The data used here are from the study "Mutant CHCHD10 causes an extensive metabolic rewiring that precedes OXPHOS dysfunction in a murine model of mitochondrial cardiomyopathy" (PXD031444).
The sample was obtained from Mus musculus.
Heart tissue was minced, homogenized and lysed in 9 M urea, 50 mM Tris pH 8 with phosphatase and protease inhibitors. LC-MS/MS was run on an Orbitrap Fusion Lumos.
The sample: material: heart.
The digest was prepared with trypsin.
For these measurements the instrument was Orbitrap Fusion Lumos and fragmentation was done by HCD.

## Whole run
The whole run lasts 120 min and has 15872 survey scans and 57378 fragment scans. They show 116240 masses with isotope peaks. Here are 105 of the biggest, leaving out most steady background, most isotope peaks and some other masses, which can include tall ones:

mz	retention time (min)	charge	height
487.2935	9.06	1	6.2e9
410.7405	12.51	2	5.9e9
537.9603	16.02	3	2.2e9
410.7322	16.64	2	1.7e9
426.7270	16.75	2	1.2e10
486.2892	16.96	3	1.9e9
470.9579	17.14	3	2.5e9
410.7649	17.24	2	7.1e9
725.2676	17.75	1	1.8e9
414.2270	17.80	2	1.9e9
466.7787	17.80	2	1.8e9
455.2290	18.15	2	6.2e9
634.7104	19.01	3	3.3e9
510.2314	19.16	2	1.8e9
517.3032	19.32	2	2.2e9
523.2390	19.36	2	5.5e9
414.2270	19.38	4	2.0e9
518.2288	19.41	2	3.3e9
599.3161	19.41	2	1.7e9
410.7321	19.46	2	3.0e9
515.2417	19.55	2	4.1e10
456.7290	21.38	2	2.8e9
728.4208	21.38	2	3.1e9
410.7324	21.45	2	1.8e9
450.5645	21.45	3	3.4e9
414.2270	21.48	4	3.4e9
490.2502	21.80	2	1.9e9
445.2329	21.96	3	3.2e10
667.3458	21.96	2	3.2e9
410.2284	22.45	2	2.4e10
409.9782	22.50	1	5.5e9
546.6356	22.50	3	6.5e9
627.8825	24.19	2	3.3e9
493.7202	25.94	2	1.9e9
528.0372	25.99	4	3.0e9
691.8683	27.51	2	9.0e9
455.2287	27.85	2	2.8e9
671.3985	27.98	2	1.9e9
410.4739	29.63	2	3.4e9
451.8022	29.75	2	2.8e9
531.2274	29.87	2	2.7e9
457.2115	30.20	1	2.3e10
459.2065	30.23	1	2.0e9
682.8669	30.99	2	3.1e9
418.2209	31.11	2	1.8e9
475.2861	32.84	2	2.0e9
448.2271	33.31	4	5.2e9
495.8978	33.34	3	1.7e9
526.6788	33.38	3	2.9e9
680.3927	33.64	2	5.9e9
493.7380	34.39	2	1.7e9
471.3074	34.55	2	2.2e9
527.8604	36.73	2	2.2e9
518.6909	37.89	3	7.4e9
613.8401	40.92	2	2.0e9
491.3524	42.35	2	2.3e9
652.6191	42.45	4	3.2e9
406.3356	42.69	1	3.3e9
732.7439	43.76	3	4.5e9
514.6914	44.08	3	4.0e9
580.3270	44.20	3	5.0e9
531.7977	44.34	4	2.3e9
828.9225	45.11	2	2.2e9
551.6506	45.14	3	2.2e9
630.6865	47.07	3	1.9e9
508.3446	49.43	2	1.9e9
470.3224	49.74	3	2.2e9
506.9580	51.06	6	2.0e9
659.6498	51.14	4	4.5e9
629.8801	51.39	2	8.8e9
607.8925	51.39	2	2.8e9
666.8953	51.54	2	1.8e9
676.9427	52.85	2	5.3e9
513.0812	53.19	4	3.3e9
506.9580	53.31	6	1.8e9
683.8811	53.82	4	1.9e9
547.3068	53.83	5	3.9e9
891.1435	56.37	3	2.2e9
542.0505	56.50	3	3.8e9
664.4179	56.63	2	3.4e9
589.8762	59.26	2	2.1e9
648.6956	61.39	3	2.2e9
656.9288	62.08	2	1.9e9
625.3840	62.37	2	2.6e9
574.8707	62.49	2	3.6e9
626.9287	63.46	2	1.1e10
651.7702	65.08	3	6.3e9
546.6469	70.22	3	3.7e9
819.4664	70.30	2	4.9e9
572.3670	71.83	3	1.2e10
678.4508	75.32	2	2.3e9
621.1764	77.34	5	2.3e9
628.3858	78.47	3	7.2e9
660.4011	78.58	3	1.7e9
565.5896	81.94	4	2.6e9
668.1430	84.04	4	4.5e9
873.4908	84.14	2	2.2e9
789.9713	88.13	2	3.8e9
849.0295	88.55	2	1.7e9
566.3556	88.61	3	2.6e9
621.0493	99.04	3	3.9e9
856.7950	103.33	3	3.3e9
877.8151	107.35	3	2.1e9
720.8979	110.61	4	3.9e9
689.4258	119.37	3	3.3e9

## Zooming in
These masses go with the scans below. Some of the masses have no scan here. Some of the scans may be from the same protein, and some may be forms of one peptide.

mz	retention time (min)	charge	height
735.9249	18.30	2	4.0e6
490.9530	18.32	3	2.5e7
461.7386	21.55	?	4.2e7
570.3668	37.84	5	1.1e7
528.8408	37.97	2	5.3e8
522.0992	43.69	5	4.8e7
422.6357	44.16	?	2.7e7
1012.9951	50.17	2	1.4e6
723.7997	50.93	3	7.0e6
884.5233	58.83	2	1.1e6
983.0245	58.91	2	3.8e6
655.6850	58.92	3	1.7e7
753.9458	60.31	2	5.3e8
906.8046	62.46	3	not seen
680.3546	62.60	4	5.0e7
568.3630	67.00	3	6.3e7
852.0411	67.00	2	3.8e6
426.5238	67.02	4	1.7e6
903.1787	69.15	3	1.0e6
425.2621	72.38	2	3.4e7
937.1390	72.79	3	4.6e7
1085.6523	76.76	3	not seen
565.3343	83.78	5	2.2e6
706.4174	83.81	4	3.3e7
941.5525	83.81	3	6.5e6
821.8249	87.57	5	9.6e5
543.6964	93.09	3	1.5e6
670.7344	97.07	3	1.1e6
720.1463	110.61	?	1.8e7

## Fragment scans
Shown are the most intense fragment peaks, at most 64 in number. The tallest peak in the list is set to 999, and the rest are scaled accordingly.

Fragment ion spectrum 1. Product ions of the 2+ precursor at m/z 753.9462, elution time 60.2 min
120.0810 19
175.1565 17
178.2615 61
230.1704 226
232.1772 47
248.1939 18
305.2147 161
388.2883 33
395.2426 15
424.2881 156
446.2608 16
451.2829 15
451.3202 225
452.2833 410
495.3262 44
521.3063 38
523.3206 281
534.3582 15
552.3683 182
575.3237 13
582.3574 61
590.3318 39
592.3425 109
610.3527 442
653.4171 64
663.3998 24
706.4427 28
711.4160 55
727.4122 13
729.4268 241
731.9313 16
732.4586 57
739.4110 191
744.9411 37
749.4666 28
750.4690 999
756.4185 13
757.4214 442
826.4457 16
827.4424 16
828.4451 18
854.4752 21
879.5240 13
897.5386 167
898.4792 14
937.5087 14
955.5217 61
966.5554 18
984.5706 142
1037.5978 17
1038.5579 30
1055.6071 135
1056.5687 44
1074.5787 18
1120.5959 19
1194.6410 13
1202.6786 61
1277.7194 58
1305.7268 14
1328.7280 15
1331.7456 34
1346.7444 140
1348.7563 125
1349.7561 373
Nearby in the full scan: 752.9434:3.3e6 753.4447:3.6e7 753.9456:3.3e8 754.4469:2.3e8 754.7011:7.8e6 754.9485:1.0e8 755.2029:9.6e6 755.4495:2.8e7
Possible peptides:
#1 (+304.21)-FASFLDAK(+304.21) | 70%
#2 (+304.21)-FASLFDAK(+304.21) | 5%
These differ by one swap of neighbours.
Assigned peaks, taking the likeliest candidate: 120.08: imm(F) | 305.21: intact tag | 424.29: a1 | 451.32: y1 | 452.28: b1 | 495.33: a2 | 523.32: b2 | 582.36: a3 | 592.34: b3-H2O | 610.35: b3 | 729.43: a4 | 732.46: y4-H2O | 739.41: b4-H2O | 744.94: p-H2O^2 | 750.47: y4 | 757.42: b4 | 879.52: y5-H2O | 897.54: y5 | 966.56: y6-H2O | 984.57: y6 | 1037.60: y7-H2O | 1038.56: b7-H2O | 1055.61: y7 | 1056.57: b7

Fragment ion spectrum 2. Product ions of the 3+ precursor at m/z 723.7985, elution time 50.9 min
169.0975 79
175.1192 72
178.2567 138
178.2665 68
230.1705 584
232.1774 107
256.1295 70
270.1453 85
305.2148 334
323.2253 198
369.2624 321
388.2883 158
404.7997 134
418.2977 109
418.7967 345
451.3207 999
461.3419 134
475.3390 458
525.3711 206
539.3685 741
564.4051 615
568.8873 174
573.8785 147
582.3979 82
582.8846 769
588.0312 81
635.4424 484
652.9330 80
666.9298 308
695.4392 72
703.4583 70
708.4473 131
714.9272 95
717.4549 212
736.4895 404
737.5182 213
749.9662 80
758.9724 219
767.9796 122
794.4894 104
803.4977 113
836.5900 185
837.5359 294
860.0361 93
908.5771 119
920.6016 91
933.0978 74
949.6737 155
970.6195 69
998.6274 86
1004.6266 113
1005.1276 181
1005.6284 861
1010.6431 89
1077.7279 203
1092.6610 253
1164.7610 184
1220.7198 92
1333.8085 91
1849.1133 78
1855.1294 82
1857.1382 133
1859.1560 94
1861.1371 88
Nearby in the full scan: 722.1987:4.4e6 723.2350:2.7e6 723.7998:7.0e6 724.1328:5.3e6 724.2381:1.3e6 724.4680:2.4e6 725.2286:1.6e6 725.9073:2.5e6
Possible peptides:
#1 (+304.21)-K(+304.21)VLQSPATTALK(+304.21) | 99%
Assigned peaks: 169.10: int PA | 256.13: int SPA | 270.15: int PAT | 305.21: intact tag | 369.26: b1^2 | 418.80: b2^2 | 451.32: y1 | 475.34: b3^2 | 539.37: b4^2 | 564.41: y2 | 573.88: b5-H2O^2 | 582.88: b5^2 | 635.44: y3 | 666.93: b7^2 | 708.45: b8-H2O^2 | 717.45: b8^2 | 736.49: y4 | 737.52: b1 | 758.97: b9-H2O^2 | 767.98: b9^2 | 794.49: b10-H2O^2 | 803.50: b10^2 | 836.59: b2 | 837.54: y5 | 860.04: b11^2 | 908.58: y6 | 949.67: b3 | 1005.63: y7 | 1077.73: b4 | 1092.66: y8 | 1164.76: b5 | 1220.72: y9 | 1333.81: y10

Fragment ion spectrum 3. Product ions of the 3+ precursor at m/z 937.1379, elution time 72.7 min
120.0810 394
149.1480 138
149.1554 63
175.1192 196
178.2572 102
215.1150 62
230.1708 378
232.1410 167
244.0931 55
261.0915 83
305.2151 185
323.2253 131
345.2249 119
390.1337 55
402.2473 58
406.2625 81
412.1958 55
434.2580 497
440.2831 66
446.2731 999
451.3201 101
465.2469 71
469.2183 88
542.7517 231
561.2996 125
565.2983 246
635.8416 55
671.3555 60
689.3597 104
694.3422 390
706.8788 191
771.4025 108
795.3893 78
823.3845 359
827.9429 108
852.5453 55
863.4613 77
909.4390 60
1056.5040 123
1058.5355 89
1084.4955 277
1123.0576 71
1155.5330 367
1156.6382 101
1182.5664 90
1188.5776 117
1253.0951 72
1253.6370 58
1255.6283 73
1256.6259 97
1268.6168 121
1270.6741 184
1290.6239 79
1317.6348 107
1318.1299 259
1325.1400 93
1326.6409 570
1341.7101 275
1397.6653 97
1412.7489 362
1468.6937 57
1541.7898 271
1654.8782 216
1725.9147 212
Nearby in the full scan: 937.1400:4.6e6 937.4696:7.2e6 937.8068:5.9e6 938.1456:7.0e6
Possible peptides:
#1 (+304.21)-SQPPTSPEGRATRGGSQMDM(+15.99)LQR picked at isotope +2 | 30%
Assigned peaks: 175.12: y1 | 305.22: intact tag | 469.22: y7^2 | 671.36: b10^2 | 706.88: b11^2 | 1123.06: b19^2 | 1253.10: b21^2 | 1341.71: b10 | 1412.75: b11

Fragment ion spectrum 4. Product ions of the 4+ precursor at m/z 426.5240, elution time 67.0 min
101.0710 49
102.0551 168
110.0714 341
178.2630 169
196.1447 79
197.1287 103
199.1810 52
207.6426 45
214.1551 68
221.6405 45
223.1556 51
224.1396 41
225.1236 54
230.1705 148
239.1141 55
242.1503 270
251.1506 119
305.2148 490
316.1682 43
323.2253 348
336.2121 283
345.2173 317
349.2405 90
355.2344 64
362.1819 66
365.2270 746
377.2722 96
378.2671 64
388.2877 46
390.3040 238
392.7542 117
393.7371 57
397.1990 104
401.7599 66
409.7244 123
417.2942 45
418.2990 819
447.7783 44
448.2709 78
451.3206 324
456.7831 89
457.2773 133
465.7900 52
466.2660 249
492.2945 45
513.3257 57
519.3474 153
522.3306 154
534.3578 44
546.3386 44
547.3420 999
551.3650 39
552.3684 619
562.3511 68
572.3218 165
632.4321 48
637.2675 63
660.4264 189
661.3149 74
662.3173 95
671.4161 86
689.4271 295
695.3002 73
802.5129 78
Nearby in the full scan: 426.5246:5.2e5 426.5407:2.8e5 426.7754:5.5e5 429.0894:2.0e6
Possible peptides:
#1 (+304.21)-LEILQIHTK(+304.21) | 99%
Assigned peaks: 101.07: imm(Q) | 102.06: imm(E) | 110.07: imm(H) | 214.16: int LQ-CO | 223.16: int IH-CO | 239.11: int HT | 242.15: int LQ | 251.15: int IH | 305.21: intact tag | 336.21: y3-H2O^2 | 345.22: y3^2 | 355.23: int ILQ | 390.30: a1 | 392.75: y4-H2O^2 | 401.76: y4^2 | 418.30: b1 | 451.32: y1 | 456.78: y5-H2O^2 | 457.28: y5-NH3^2 | 465.79: y5^2 | 492.29: int LQIH | 513.33: y6-H2O^2 | 519.35: a2 | 522.33: y6^2 | 534.36: y2-H2O | 547.34: b2 | 552.37: y2 | 632.43: a3 | 660.43: b3 | 671.42: y3-H2O | 689.43: y3 | 802.51: y4

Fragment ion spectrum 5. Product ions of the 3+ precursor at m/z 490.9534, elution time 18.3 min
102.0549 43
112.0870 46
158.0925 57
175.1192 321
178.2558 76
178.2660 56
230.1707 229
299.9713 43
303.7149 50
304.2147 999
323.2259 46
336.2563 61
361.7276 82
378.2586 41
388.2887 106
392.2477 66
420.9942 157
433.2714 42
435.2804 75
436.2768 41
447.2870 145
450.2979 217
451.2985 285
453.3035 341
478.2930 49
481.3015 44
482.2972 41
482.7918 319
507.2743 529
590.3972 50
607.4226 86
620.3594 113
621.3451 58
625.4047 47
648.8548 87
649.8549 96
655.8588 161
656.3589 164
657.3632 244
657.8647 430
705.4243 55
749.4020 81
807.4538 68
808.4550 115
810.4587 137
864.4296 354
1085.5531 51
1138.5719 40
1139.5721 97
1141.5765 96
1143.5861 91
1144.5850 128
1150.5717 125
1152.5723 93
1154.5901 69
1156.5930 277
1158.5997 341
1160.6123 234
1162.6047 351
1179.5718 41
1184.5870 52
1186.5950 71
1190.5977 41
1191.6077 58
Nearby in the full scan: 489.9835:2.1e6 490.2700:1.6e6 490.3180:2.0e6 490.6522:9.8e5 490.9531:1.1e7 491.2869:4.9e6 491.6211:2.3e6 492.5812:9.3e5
Possible peptides:
#1 (+304.21)-SDLEDK(+304.21)R | 99%
Assigned peaks: 102.05: imm(E) | 112.09: imm(R-NH3) | 158.09: y1-NH3 | 175.12: y1 | 304.21: y2^2 | 361.73: y3^2 | 392.25: b1 | 482.79: y5^2 | 507.27: b2 | 590.40: y2-NH3 | 607.42: y2 | 620.36: b3 | 705.42: y3-NH3 | 749.40: b4 | 864.43: b5

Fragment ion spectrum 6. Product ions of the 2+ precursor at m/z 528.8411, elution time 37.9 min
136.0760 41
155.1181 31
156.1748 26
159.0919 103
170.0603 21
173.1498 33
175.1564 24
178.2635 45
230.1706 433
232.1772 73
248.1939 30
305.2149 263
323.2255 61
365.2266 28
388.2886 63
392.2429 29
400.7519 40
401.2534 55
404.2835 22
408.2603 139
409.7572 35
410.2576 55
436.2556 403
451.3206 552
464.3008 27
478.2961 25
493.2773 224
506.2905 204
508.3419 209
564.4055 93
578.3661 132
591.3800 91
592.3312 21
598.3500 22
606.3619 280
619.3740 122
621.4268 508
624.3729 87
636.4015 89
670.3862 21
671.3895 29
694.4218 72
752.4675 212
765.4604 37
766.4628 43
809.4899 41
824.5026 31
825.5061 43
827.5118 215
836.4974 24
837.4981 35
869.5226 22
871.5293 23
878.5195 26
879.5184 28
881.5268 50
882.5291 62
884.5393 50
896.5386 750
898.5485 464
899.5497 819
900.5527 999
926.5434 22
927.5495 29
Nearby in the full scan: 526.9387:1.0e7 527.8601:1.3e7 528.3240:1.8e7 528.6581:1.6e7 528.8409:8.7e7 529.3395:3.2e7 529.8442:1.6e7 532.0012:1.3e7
Possible peptides:
#1 QPLPGLK(+304.21) | 70%
Assigned peaks: 305.21: intact tag | 408.26: a4 | 436.26: b4 | 451.32: y1 | 493.28: b5 | 564.41: y2 | 578.37: a6 | 606.36: b6 | 621.43: y3

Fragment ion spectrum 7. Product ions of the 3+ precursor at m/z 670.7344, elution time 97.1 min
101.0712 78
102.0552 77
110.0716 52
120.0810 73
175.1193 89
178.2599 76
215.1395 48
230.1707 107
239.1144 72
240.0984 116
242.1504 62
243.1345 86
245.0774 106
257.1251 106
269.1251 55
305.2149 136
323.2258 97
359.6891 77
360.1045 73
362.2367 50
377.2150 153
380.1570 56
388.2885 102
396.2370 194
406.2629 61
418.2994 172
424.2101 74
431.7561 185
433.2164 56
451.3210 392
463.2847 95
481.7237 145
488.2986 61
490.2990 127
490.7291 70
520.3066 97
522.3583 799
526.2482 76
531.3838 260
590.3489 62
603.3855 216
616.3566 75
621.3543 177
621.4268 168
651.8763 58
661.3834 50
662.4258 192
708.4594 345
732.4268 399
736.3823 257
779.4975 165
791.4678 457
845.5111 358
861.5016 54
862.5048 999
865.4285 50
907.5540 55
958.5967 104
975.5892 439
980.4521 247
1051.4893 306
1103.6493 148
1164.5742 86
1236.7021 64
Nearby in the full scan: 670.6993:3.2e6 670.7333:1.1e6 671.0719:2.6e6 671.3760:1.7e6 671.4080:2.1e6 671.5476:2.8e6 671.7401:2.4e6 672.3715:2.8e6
Possible peptides:
#1 (+304.21)-IIMEAIQQASVAK(+304.21) | 99%
Assigned peaks: 101.07: imm(Q) | 102.06: imm(E) | 242.15: int IQ | 257.13: int QQ | 305.21: intact tag | 418.30: b1 | 451.32: y1 | 522.36: y2 | 531.38: b2 | 621.43: y3 | 662.43: b3 | 708.46: y4 | 779.50: y5 | 791.47: b4 | 862.50: b5 | 907.55: y6 | 975.59: b6 | 1103.65: b7

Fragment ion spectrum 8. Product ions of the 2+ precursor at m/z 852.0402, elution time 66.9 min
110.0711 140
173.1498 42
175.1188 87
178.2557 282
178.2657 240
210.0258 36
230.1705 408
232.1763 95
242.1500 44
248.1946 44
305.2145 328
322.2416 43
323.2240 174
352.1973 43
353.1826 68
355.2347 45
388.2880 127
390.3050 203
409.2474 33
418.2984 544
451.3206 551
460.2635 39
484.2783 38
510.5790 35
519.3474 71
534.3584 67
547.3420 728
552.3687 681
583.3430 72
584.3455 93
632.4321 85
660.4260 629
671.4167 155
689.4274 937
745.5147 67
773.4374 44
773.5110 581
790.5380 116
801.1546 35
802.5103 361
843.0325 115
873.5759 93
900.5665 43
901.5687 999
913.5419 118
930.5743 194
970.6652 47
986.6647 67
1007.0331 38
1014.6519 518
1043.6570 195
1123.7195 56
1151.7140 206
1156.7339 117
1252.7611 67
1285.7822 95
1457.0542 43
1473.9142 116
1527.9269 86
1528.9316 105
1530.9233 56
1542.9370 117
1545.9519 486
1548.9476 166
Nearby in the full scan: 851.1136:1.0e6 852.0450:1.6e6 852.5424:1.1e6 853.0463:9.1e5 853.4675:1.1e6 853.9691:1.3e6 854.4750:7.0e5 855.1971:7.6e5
The same neutral mass as scan 4, in a different charge state and at about the same time. The peaks in common include that scan's b1, b2, b3, y1, y2, y3 and y4.
Possible peptides:
#1 (+304.21)-LEILQIHTK(+304.21) | 99%
Assigned peaks: 110.07: imm(H) | 242.15: int LQ | 305.21: intact tag | 352.20: int IHT | 355.23: int ILQ | 390.31: a1 | 418.30: b1 | 451.32: y1 | 484.28: int EILQ | 519.35: a2 | 534.36: y2-H2O | 547.34: b2 | 552.37: y2 | 632.43: a3 | 660.43: b3 | 671.42: y3-H2O | 689.43: y3 | 745.51: a4 | 773.51: b4 | 802.51: y4 | 843.03: p-H2O^2 | 873.58: a5 | 901.57: b5 | 913.54: y5-NH3 | 930.57: y5 | 986.66: a6 | 1014.65: b6 | 1043.66: y6 | 1123.72: a7 | 1151.71: b7 | 1156.73: y7 | 1252.76: b8 | 1285.78: y8

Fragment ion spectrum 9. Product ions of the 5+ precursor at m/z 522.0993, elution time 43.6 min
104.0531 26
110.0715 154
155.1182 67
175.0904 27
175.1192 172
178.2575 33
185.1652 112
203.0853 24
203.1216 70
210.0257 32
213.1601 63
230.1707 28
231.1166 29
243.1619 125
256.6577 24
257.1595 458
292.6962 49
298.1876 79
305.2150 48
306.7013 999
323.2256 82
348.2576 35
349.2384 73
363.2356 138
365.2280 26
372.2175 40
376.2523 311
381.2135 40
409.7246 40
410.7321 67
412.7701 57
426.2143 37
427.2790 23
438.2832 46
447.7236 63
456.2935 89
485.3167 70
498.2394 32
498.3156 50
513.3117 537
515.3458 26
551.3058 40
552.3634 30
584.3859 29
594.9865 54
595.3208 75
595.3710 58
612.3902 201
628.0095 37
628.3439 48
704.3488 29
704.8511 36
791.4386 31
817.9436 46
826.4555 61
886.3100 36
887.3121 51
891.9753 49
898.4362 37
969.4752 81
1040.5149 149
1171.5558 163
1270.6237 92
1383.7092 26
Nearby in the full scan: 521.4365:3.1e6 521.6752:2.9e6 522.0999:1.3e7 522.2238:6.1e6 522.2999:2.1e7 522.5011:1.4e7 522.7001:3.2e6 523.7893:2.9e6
Possible peptides:
#1 (+304.21)-AHVIVMAATNRPNSIDPALRR | 90%
Assigned peaks: 104.05: imm(M) | 110.07: imm(H) | 175.09: int MA-CO | 175.12: y1 | 185.17: int VI-CO | 203.09: int MA | 203.12: int VM-CO | 213.16: int VI | 231.12: int VM | 257.16: b2^2 | 298.19: y5-NH3^2 | 305.22: intact tag | 306.70: y5^2 | 348.26: a1 | 363.24: b4^2 | 376.25: b1 | 412.77: b5^2 | 427.28: y3-NH3 | 438.28: int PALR | 485.32: a2 | 498.32: y4-NH3 | 513.31: b2 | 515.35: y4 | 551.31: y15^3 | 584.39: a3 | 594.99: y16^3 | 595.32: y16^3+i | 595.37: y5-NH3 | 628.01: y17^3 | 628.34: y17^3+i | 817.94: y15-NH3^2 | 826.46: y15^2 | 891.98: y16^2

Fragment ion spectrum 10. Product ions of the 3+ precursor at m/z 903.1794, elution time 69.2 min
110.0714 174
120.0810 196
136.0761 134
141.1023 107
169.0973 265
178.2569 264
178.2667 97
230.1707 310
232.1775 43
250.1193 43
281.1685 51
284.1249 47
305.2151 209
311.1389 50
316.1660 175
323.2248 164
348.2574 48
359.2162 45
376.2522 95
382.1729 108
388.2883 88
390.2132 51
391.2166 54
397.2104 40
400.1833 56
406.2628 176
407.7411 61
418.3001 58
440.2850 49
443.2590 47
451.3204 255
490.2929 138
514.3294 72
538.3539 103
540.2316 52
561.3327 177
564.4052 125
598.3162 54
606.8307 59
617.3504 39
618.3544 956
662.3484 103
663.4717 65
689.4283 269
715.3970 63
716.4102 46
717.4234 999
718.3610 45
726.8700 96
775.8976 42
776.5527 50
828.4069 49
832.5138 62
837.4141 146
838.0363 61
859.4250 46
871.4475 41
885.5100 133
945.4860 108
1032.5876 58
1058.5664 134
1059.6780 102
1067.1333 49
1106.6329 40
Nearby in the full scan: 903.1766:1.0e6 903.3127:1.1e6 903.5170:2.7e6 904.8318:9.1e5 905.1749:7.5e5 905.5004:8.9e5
Possible peptides:
#1 (+304.21)-TPPDTELHQEPVPADLVLK(+304.21) | 99%
Assigned peaks: 110.07: imm(H) | 305.22: intact tag | 406.26: b1 | 451.32: y1 | 564.41: y2 | 598.32: b8^2 | 662.35: b9^2 | 663.47: y3 | 715.40: b4 | 718.36: b10-NH3^2 | 726.87: b10^2 | 776.55: y4 | 945.49: b6 | 1058.57: b7 | 1059.68: y7

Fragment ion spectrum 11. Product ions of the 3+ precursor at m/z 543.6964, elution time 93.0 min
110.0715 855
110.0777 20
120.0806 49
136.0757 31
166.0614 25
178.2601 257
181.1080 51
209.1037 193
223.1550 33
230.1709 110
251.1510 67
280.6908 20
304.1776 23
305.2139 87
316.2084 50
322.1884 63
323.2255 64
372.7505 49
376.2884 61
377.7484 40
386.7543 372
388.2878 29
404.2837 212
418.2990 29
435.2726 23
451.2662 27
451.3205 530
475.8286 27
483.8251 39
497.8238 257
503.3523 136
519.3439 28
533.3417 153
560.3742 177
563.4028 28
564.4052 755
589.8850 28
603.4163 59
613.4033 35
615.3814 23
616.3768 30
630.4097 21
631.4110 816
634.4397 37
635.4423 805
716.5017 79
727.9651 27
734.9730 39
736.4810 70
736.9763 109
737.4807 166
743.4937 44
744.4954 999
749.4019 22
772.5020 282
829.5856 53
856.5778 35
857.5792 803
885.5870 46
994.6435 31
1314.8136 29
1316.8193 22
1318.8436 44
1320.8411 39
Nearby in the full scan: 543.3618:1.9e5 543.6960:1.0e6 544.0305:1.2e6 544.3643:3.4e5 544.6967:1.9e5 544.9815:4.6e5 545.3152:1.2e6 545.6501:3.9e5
Possible peptides:
#1 (+304.21)-VVGALLHALK(+304.21) | 99%
Assigned peaks: 110.07: imm(H) | 181.11: int HA-CO | 209.10: int HA | 223.16: int LH-CO | 251.15: int LH | 305.21: intact tag | 322.19: int LHA | 376.29: a1 | 386.75: y4^2 | 404.28: b1 | 435.27: int ALLH | 451.32: y1 | 497.82: b7^2 | 503.35: b2 | 533.34: b8^2 | 560.37: b3 | 564.41: y2 | 589.89: b9^2 | 603.42: a4 | 613.40: y9^2 | 631.41: b4 | 635.44: y3 | 716.50: a5 | 744.50: b5 | 772.50: y4 | 829.59: a6 | 857.58: b6 | 885.59: y5 | 994.64: b7

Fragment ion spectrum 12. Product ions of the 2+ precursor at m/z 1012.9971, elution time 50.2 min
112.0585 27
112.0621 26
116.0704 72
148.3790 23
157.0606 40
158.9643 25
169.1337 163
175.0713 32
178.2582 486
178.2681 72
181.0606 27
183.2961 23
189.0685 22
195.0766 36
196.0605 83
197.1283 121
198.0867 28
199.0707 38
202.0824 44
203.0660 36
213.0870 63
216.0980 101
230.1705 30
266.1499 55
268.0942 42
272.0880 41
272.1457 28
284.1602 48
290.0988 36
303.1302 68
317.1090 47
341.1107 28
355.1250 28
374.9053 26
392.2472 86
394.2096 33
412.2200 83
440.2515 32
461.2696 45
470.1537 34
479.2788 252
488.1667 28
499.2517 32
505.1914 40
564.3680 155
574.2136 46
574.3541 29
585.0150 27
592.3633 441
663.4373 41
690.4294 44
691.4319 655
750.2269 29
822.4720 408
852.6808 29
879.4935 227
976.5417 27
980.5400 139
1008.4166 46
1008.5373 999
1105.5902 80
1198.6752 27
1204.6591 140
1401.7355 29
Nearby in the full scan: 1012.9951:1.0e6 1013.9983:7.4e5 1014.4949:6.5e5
Possible peptides:
#1 (+304.21)-SSIVMGEPVSQSSNSN(+0.98)P | 40%
#2 (+304.21)-SSIVMGEPVSQSSN(+0.98)SNP | 40%
#3 (+304.21)-SSIVMGEPVSQSSNSNP picked at isotope +1 | 10%
A deamidated peptide is hard to tell from a heavier isotope of the unmodified one.
Assigned peaks, taking the likeliest candidate: 116.07: y1 | 157.06: int SS-H2O | 169.13: int PV-CO | 175.07: int SS | 189.07: int MG | 197.13: int PV | 198.09: int SQ-H2O | 202.08: int SN | 203.07: int SN(+0.98) | 213.09: y2-H2O | 216.10: int SQ | 266.15: int PVS-H2O | 284.16: int PVS | 303.13: int SQS | 317.11: int NSN(+0.98) | 392.25: b1 | 412.22: int PVSQ | 461.27: b2-H2O | 479.28: b2 | 499.25: int PVSQS | 564.37: a3 | 574.35: b3-H2O | 592.36: b3 | 663.44: a4 | 691.43: b4 | 822.47: b5 | 879.49: b6 | 980.54: a7 | 1008.54: b7 | 1105.59: b8 | 1204.66: b9 | 1401.74: b11-H2O

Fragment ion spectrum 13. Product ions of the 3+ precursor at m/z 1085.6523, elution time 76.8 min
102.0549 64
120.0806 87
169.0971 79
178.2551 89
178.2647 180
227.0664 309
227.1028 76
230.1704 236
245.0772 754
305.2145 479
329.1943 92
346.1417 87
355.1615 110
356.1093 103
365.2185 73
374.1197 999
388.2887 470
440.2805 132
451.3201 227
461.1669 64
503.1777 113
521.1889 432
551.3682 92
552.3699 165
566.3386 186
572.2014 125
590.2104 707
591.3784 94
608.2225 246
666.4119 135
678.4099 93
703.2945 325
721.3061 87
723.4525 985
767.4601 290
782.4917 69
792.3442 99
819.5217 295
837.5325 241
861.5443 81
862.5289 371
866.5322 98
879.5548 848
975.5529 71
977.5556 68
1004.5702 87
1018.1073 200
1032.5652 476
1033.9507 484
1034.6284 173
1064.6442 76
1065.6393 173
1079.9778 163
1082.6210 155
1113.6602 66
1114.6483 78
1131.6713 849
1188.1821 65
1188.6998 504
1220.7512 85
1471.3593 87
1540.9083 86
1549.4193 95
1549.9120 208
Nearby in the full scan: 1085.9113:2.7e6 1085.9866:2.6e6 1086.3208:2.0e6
Possible peptides:
#1 (+304.21)-K(+304.21)NVFIIGATNRPDIIDPAILRPGR | 60%
Assigned peaks: 120.08: imm(F) | 305.21: intact tag | 329.19: y3 | 440.28: y8^2 | 862.53: y8-NH3 | 879.55: y8 | 977.56: y9-NH3 | 1018.11: b13^2 | 1065.64: b14-H2O^2 | 1079.98: p-NH3^3 | 1188.70: b16^2 | 1220.75: y11 | 1540.91: b23^2

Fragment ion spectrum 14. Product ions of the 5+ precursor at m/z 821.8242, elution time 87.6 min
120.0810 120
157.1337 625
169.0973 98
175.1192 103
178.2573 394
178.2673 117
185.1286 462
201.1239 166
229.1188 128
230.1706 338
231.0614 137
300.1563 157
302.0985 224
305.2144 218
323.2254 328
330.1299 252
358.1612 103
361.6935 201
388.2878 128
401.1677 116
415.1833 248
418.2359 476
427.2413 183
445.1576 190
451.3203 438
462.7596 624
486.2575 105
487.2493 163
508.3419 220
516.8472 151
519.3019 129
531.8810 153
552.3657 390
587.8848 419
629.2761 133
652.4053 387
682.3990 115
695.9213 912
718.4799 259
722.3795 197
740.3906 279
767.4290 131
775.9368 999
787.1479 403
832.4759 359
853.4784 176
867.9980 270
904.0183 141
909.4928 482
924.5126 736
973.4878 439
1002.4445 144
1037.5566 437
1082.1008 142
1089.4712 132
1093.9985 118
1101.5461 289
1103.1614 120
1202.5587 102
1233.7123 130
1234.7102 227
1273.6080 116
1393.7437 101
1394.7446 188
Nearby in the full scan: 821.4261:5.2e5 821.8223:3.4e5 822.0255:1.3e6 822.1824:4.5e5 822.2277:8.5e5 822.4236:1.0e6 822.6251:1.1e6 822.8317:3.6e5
Possible peptides:
#1 LADDVDLEQVANETHGHVGADLAALC(+57.02)SEAALQAIRK(+304.21) | 90%
Assigned peaks: 157.13: a2 | 185.13: b2 | 300.16: b3 | 302.10: int ADD | 305.21: intact tag | 330.13: int DDV | 358.16: int DLE | 401.17: int ADDV | 415.18: b4 | 445.16: int DDVD | 451.32: y1 | 516.85: y6^2 | 552.37: y7^2 | 587.88: y8^2 | 629.28: b6 | 652.41: y9^2 | 695.92: y10^2 | 767.43: y11-NH3^2 | 775.94: y11^2 | 832.48: y12^2 | 868.00: y13^2 | 1094.00: b21^2

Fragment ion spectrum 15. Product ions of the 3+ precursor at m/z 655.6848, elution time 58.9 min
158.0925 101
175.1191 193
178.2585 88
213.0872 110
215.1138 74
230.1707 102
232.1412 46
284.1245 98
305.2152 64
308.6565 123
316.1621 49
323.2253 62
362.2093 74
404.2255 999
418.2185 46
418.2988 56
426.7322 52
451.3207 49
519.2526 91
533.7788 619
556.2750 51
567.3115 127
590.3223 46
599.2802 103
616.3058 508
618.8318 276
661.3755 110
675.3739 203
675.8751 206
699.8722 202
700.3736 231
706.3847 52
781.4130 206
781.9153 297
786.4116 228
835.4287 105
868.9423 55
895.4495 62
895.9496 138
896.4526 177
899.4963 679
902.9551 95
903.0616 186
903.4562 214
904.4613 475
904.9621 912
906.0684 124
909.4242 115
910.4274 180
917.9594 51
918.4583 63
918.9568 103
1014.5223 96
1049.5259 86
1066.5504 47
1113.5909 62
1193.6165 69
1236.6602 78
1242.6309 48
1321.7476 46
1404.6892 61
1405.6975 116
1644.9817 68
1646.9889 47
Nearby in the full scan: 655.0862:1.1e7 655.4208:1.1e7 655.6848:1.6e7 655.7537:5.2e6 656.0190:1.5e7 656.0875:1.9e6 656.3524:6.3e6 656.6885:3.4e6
Possible peptides:
#1 (+304.21)-FDREVDIGIPDATGR | 99%
Assigned peaks: 158.09: y1-NH3 | 175.12: y1 | 213.09: int PD | 215.11: y2-NH3 | 232.14: y2 | 284.12: int PDA | 305.22: intact tag | 308.66: y6^2 | 316.16: y3-NH3 | 362.21: b3^2 | 404.23: y4 | 418.22: b4-NH3^2 | 426.73: b4^2 | 519.25: y5 | 533.78: b6^2 | 567.31: b2 | 590.32: b7^2 | 599.28: y6-NH3 | 616.31: y6 | 618.83: b8^2 | 675.37: b9^2 | 675.88: b9^2+i | 699.87: y13^2 | 700.37: y13^2+i | 706.38: b3-NH3 | 781.41: b11^2 | 781.92: b11^2+i | 786.41: y8 | 835.43: b4-NH3 | 899.50: y9 | 1014.52: y10 | 1049.53: b6-NH3 | 1066.55: b6 | 1113.59: y11 | 1236.66: b8 | 1242.63: y12

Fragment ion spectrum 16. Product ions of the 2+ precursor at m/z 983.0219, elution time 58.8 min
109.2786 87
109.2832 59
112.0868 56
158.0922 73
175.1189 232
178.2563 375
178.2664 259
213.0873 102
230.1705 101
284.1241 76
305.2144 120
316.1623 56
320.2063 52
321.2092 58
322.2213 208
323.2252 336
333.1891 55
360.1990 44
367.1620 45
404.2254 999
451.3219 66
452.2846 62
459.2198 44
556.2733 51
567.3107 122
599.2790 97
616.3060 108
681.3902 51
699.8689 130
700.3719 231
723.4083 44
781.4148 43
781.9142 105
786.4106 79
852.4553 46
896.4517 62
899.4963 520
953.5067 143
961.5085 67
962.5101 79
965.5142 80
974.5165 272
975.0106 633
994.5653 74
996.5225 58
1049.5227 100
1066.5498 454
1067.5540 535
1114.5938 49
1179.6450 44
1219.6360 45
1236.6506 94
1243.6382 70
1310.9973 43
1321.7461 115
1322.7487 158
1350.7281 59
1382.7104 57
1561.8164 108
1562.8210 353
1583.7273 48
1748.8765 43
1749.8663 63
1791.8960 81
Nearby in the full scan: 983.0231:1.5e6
The same neutral mass as scan 15, in a different charge state and at about the same time. The peaks in common include scan 15's b8, b11^2, y1, y4, y6, y8, y9 and y13^2.
Possible peptides:
#1 (+304.21)-FDREVDIGIPDATGR | 99%
Assigned peaks: 112.09: imm(R-NH3) | 158.09: y1-NH3 | 175.12: y1 | 213.09: int PD | 284.12: int PDA | 305.21: intact tag | 316.16: y3-NH3 | 333.19: y3 | 404.23: y4 | 452.28: b1 | 567.31: b2 | 599.28: y6-NH3 | 616.31: y6 | 699.87: y13^2 | 723.41: b3 | 781.41: b11^2 | 786.41: y8 | 852.46: b4 | 899.50: y9 | 974.52: p-NH3^2 | 996.52: y10-H2O | 1049.52: b6-NH3 | 1066.55: b6 | 1067.55: b6+i | 1179.65: b7 | 1219.64: b8-NH3 | 1236.65: b8 | 1561.82: b11

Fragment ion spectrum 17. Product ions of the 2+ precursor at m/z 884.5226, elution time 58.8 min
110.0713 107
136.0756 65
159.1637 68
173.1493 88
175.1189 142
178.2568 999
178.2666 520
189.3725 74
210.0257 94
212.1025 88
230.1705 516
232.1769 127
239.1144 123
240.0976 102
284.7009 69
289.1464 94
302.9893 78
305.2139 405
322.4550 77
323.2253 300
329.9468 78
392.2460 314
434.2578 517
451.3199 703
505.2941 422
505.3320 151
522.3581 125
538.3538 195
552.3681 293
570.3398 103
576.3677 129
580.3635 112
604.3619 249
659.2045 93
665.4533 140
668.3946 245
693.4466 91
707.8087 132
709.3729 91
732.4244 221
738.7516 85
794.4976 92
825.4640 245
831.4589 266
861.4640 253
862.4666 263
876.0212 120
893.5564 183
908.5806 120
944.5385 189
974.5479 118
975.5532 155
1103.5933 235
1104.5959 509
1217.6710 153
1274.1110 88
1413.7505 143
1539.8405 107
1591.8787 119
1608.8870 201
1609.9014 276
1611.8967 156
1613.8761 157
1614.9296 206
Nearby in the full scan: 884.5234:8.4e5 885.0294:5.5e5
Possible peptides:
#1 (+304.21)-EAVQELEITK(+304.21) | 99%
Assigned peaks: 305.21: intact tag | 434.26: b1 | 451.32: y1 | 505.29: b2 | 552.37: y2 | 576.37: a3 | 604.36: b3 | 665.45: y3 | 732.42: b4 | 794.50: y4 | 861.46: b5 | 862.47: b5+i | 974.55: b6 | 1103.59: b7

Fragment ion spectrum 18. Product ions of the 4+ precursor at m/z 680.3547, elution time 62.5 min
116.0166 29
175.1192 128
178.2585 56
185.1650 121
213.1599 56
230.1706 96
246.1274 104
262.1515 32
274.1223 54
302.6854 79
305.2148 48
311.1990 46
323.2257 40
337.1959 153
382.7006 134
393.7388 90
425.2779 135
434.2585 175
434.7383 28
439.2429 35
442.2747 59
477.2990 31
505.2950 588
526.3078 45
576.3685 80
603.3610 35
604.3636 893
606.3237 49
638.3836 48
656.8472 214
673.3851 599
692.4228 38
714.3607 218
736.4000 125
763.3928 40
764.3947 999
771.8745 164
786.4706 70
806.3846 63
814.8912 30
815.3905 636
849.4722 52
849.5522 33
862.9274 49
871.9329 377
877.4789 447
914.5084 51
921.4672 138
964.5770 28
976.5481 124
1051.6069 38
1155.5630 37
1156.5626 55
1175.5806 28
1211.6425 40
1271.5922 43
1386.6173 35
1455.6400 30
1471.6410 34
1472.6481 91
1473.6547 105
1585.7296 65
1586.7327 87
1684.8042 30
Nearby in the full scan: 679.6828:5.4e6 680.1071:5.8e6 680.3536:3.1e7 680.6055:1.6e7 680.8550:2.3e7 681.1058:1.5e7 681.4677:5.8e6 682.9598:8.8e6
Possible peptides:
#1 (+304.21)-EAVC(+57.02)IVLSDDTC(+57.02)SDEK(+304.21)IR | 99%
Assigned peaks: 175.12: y1 | 185.17: int IV-CO | 213.16: int IV | 246.13: int C(+57.02)I-CO | 274.12: int C(+57.02)I | 305.21: intact tag | 425.28: y4^2 | 434.26: b1 | 477.30: a2 | 505.30: b2 | 526.31: y6^2 | 576.37: a3 | 604.36: b3 | 606.32: y7^2 | 656.85: y8^2 | 714.36: y9^2 | 736.40: a4 | 764.39: b4 | 771.87: y10^2 | 806.38: y11-H2O^2 | 815.39: y11^2 | 849.55: y4 | 862.93: y12-H2O^2 | 871.93: y12^2 | 877.48: b5 | 921.47: y13^2 | 964.58: y5 | 976.55: b6 | 1051.61: y6 | 1211.64: y7

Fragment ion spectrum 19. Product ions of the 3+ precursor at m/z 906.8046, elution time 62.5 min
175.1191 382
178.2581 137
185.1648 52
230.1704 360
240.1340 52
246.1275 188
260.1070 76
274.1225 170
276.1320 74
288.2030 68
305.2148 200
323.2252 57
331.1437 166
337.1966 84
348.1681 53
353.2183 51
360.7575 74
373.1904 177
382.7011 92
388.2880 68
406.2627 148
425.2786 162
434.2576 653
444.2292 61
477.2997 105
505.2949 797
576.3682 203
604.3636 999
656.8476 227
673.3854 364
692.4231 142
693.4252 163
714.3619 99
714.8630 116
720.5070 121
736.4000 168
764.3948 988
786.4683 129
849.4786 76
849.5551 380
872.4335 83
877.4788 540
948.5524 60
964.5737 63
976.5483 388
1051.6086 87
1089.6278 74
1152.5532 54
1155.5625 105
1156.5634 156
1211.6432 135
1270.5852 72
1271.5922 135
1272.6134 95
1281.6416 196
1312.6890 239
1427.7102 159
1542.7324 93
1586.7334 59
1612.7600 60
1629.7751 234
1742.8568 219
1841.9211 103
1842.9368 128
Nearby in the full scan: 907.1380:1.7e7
The same neutral mass as scan 18, at another charge and at about the same time. The peaks in common include scan 18's y1, y4, y4^2, y5, y6, y7, y8^2 and y9^2.
Possible peptides:
#1 (+304.21)-EAVC(+57.02)IVLSDDTC(+57.02)SDEK(+304.21)IR | 99%
Assigned peaks: 175.12: y1 | 246.13: int C(+57.02)I-CO | 260.11: int VC(+57.02) | 274.12: int C(+57.02)I | 288.20: y2 | 305.21: intact tag | 331.14: int AVC(+57.02) | 360.76: y3^2 | 373.19: int VC(+57.02)I | 406.26: a1 | 425.28: y4^2 | 434.26: b1 | 444.23: int AVC(+57.02)I | 477.30: a2 | 505.29: b2 | 576.37: a3 | 604.36: b3 | 656.85: y8^2 | 714.36: y9^2 | 714.86: y9^2+i | 720.51: y3 | 736.40: a4 | 764.39: b4 | 849.48: a5 | 849.56: y4 | 877.48: b5 | 948.55: a6 | 964.57: y5 | 976.55: b6 | 1051.61: y6 | 1089.63: b7 | 1211.64: y7 | 1312.69: y8 | 1427.71: y9 | 1542.73: y10 | 1612.76: y11-NH3 | 1629.78: y11 | 1742.86: y12 | 1841.92: y13 | 1842.94: y13+i

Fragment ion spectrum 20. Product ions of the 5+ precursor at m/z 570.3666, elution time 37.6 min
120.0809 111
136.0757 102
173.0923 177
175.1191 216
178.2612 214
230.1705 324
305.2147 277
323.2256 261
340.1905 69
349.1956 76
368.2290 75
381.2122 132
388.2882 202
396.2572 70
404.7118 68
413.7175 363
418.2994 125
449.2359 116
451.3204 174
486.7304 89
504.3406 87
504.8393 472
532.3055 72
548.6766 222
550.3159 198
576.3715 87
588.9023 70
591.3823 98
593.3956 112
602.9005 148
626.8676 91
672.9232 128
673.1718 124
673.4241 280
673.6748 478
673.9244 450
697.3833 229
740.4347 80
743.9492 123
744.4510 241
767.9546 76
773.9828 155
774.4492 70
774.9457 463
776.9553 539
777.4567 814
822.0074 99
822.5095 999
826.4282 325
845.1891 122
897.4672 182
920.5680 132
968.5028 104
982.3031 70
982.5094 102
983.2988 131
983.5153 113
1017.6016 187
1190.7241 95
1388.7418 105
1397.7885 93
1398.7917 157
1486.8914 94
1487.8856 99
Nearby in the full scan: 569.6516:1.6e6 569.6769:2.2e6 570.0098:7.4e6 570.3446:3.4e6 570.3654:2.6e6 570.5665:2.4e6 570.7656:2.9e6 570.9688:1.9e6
Possible peptides:
#1 (+304.21)-LSAK(+304.21)PVPPK(+304.21)PESK(+304.21)PR | 99%
Assigned peaks: 175.12: y1 | 305.21: intact tag | 396.26: y4^2 | 418.30: b1 | 504.84: b4^2 | 548.68: y9^3 | 576.37: b3 | 591.38: int SAK(+304.21) | 602.90: b6^2 | 773.98: y8^2 | 822.51: y9^2 | 920.57: y11^2 | 1017.60: y6

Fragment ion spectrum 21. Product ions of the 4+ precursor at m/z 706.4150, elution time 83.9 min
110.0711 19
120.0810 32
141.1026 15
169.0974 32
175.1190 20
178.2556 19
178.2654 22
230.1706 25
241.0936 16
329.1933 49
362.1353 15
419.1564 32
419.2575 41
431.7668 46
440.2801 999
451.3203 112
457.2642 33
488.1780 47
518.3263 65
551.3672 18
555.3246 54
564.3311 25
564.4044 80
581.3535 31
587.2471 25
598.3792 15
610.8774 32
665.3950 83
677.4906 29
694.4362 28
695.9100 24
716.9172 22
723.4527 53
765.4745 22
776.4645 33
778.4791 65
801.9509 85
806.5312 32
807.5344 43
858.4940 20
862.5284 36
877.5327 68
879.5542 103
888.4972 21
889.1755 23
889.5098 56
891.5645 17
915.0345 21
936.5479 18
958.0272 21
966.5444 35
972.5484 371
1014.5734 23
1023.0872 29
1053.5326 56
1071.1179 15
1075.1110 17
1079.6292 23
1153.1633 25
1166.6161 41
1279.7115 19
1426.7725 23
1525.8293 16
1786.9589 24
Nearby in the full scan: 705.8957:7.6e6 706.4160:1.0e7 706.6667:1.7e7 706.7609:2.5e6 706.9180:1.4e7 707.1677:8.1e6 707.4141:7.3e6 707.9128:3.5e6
Possible peptides:
#1 (+304.21)-NVFIIGATNRPDIIDPAILRPGR | 99%
Assigned peaks: 120.08: imm(F) | 141.10: int PA-CO | 169.10: int PA | 175.12: y1 | 329.19: y3 | 419.26: b1 | 431.77: y8-NH3^2 | 440.28: y8^2 | 518.33: b2 | 551.37: int PAILR | 581.35: y5-NH3 | 598.38: y5 | 610.88: y11^2 | 665.40: b3 | 694.44: y6-NH3 | 695.91: b10^2 | 716.92: y13^2 | 765.47: y7-NH3 | 778.48: b4 | 801.95: b12^2 | 858.49: b13^2 | 862.53: y8-NH3 | 879.55: y8 | 891.56: b5 | 915.03: b14^2 | 958.03: y18-NH3^2 | 966.54: y18^2 | 972.55: b15^2 | 1014.57: y19-NH3^2 | 1023.09: y19^2 | 1071.12: y20-NH3^2 | 1079.63: y20^2 | 1153.16: y21^2

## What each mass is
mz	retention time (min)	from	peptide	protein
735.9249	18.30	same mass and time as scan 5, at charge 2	(+304.21)-SDLEDK(+304.21)R	Rala (or a close relative)
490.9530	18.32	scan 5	(+304.21)-SDLEDK(+304.21)R	Rala (or a close relative)
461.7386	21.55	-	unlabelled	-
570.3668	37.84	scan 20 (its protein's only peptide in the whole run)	(+304.21)-LSAK(+304.21)PVPPK(+304.21)PESK(+304.21)PR	Hmgn3 (rests on one peptide)
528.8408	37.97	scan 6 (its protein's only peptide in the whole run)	QPLPGLK(+304.21) (uncertain)	Utrn, if the peptide is right (rests on one peptide)
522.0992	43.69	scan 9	(+304.21)-AHVIVMAATNRPNSIDPALRR	Vcp
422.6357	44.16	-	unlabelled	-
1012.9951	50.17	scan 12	(+304.21)-SSIVMGEPVSQSSNSN(+0.98)P (uncertain)	Pnpt1
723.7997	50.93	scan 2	(+304.21)-K(+304.21)VLQSPATTALK(+304.21)	Pnpt1
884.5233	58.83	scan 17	(+304.21)-EAVQELEITK(+304.21)	Fyco1
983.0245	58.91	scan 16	(+304.21)-FDREVDIGIPDATGR	Vcp
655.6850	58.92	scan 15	(+304.21)-FDREVDIGIPDATGR	Vcp
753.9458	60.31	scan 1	(+304.21)-FASFLDAK(+304.21) (uncertain)	-
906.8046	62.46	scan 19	(+304.21)-EAVC(+57.02)IVLSDDTC(+57.02)SDEK(+304.21)IR	Vcp
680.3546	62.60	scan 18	(+304.21)-EAVC(+57.02)IVLSDDTC(+57.02)SDEK(+304.21)IR	Vcp
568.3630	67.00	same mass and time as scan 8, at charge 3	(+304.21)-LEILQIHTK(+304.21)	Vcp
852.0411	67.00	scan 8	(+304.21)-LEILQIHTK(+304.21)	Vcp
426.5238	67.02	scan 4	(+304.21)-LEILQIHTK(+304.21)	Vcp
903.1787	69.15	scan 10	(+304.21)-TPPDTELHQEPVPADLVLK(+304.21)	Fyco1
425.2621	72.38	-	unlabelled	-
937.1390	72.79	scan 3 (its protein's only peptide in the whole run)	(+304.21)-SQPPTSPEGRATRGGSQMDM(+15.99)LQR picked at isotope +2 (only a guess)	Utrn, if the peptide is right (rests on one peptide)
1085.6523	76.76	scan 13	(+304.21)-K(+304.21)NVFIIGATNRPDIIDPAILRPGR (uncertain)	Vcp, if the peptide is right
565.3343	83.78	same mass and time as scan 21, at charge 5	(+304.21)-NVFIIGATNRPDIIDPAILRPGR	Vcp
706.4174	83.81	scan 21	(+304.21)-NVFIIGATNRPDIIDPAILRPGR	Vcp
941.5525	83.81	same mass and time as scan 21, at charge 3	(+304.21)-NVFIIGATNRPDIIDPAILRPGR	Vcp
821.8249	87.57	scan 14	LADDVDLEQVANETHGHVGADLAALC(+57.02)SEAALQAIRK(+304.21)	Vcp
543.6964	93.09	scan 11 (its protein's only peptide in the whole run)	(+304.21)-VVGALLHALK(+304.21)	Epb42 (rests on one peptide)
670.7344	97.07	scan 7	(+304.21)-IIMEAIQQASVAK(+304.21)	Pnpt1
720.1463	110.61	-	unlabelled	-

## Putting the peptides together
- Scans 2, 7 and 12: 3 peptides of Polyribonucleotide nucleotidyltransferase 1, mitochondrial (Pnpt1, Q8K1R3). These scans cover residues 570-582, 750-761 and 767-783 of its 783 residues.
- Scans 4, 8, 9, 14, 15, 16, 18, 19 and 21: 6 peptides of Transitional endoplasmic reticulum ATPase (Vcp, Q01853). These scans cover residues 66-83, 339-359, 363-386, 390-425 and 616-638 of its 806 residues. Scan 13 may belong here too.
- Scans 10 and 17: 2 peptides of FYVE and coiled-coil domain-containing protein 1 (Fyco1, Q8VDC1). These scans cover residues 372-390 and 1003-1012 of its 1437 residues.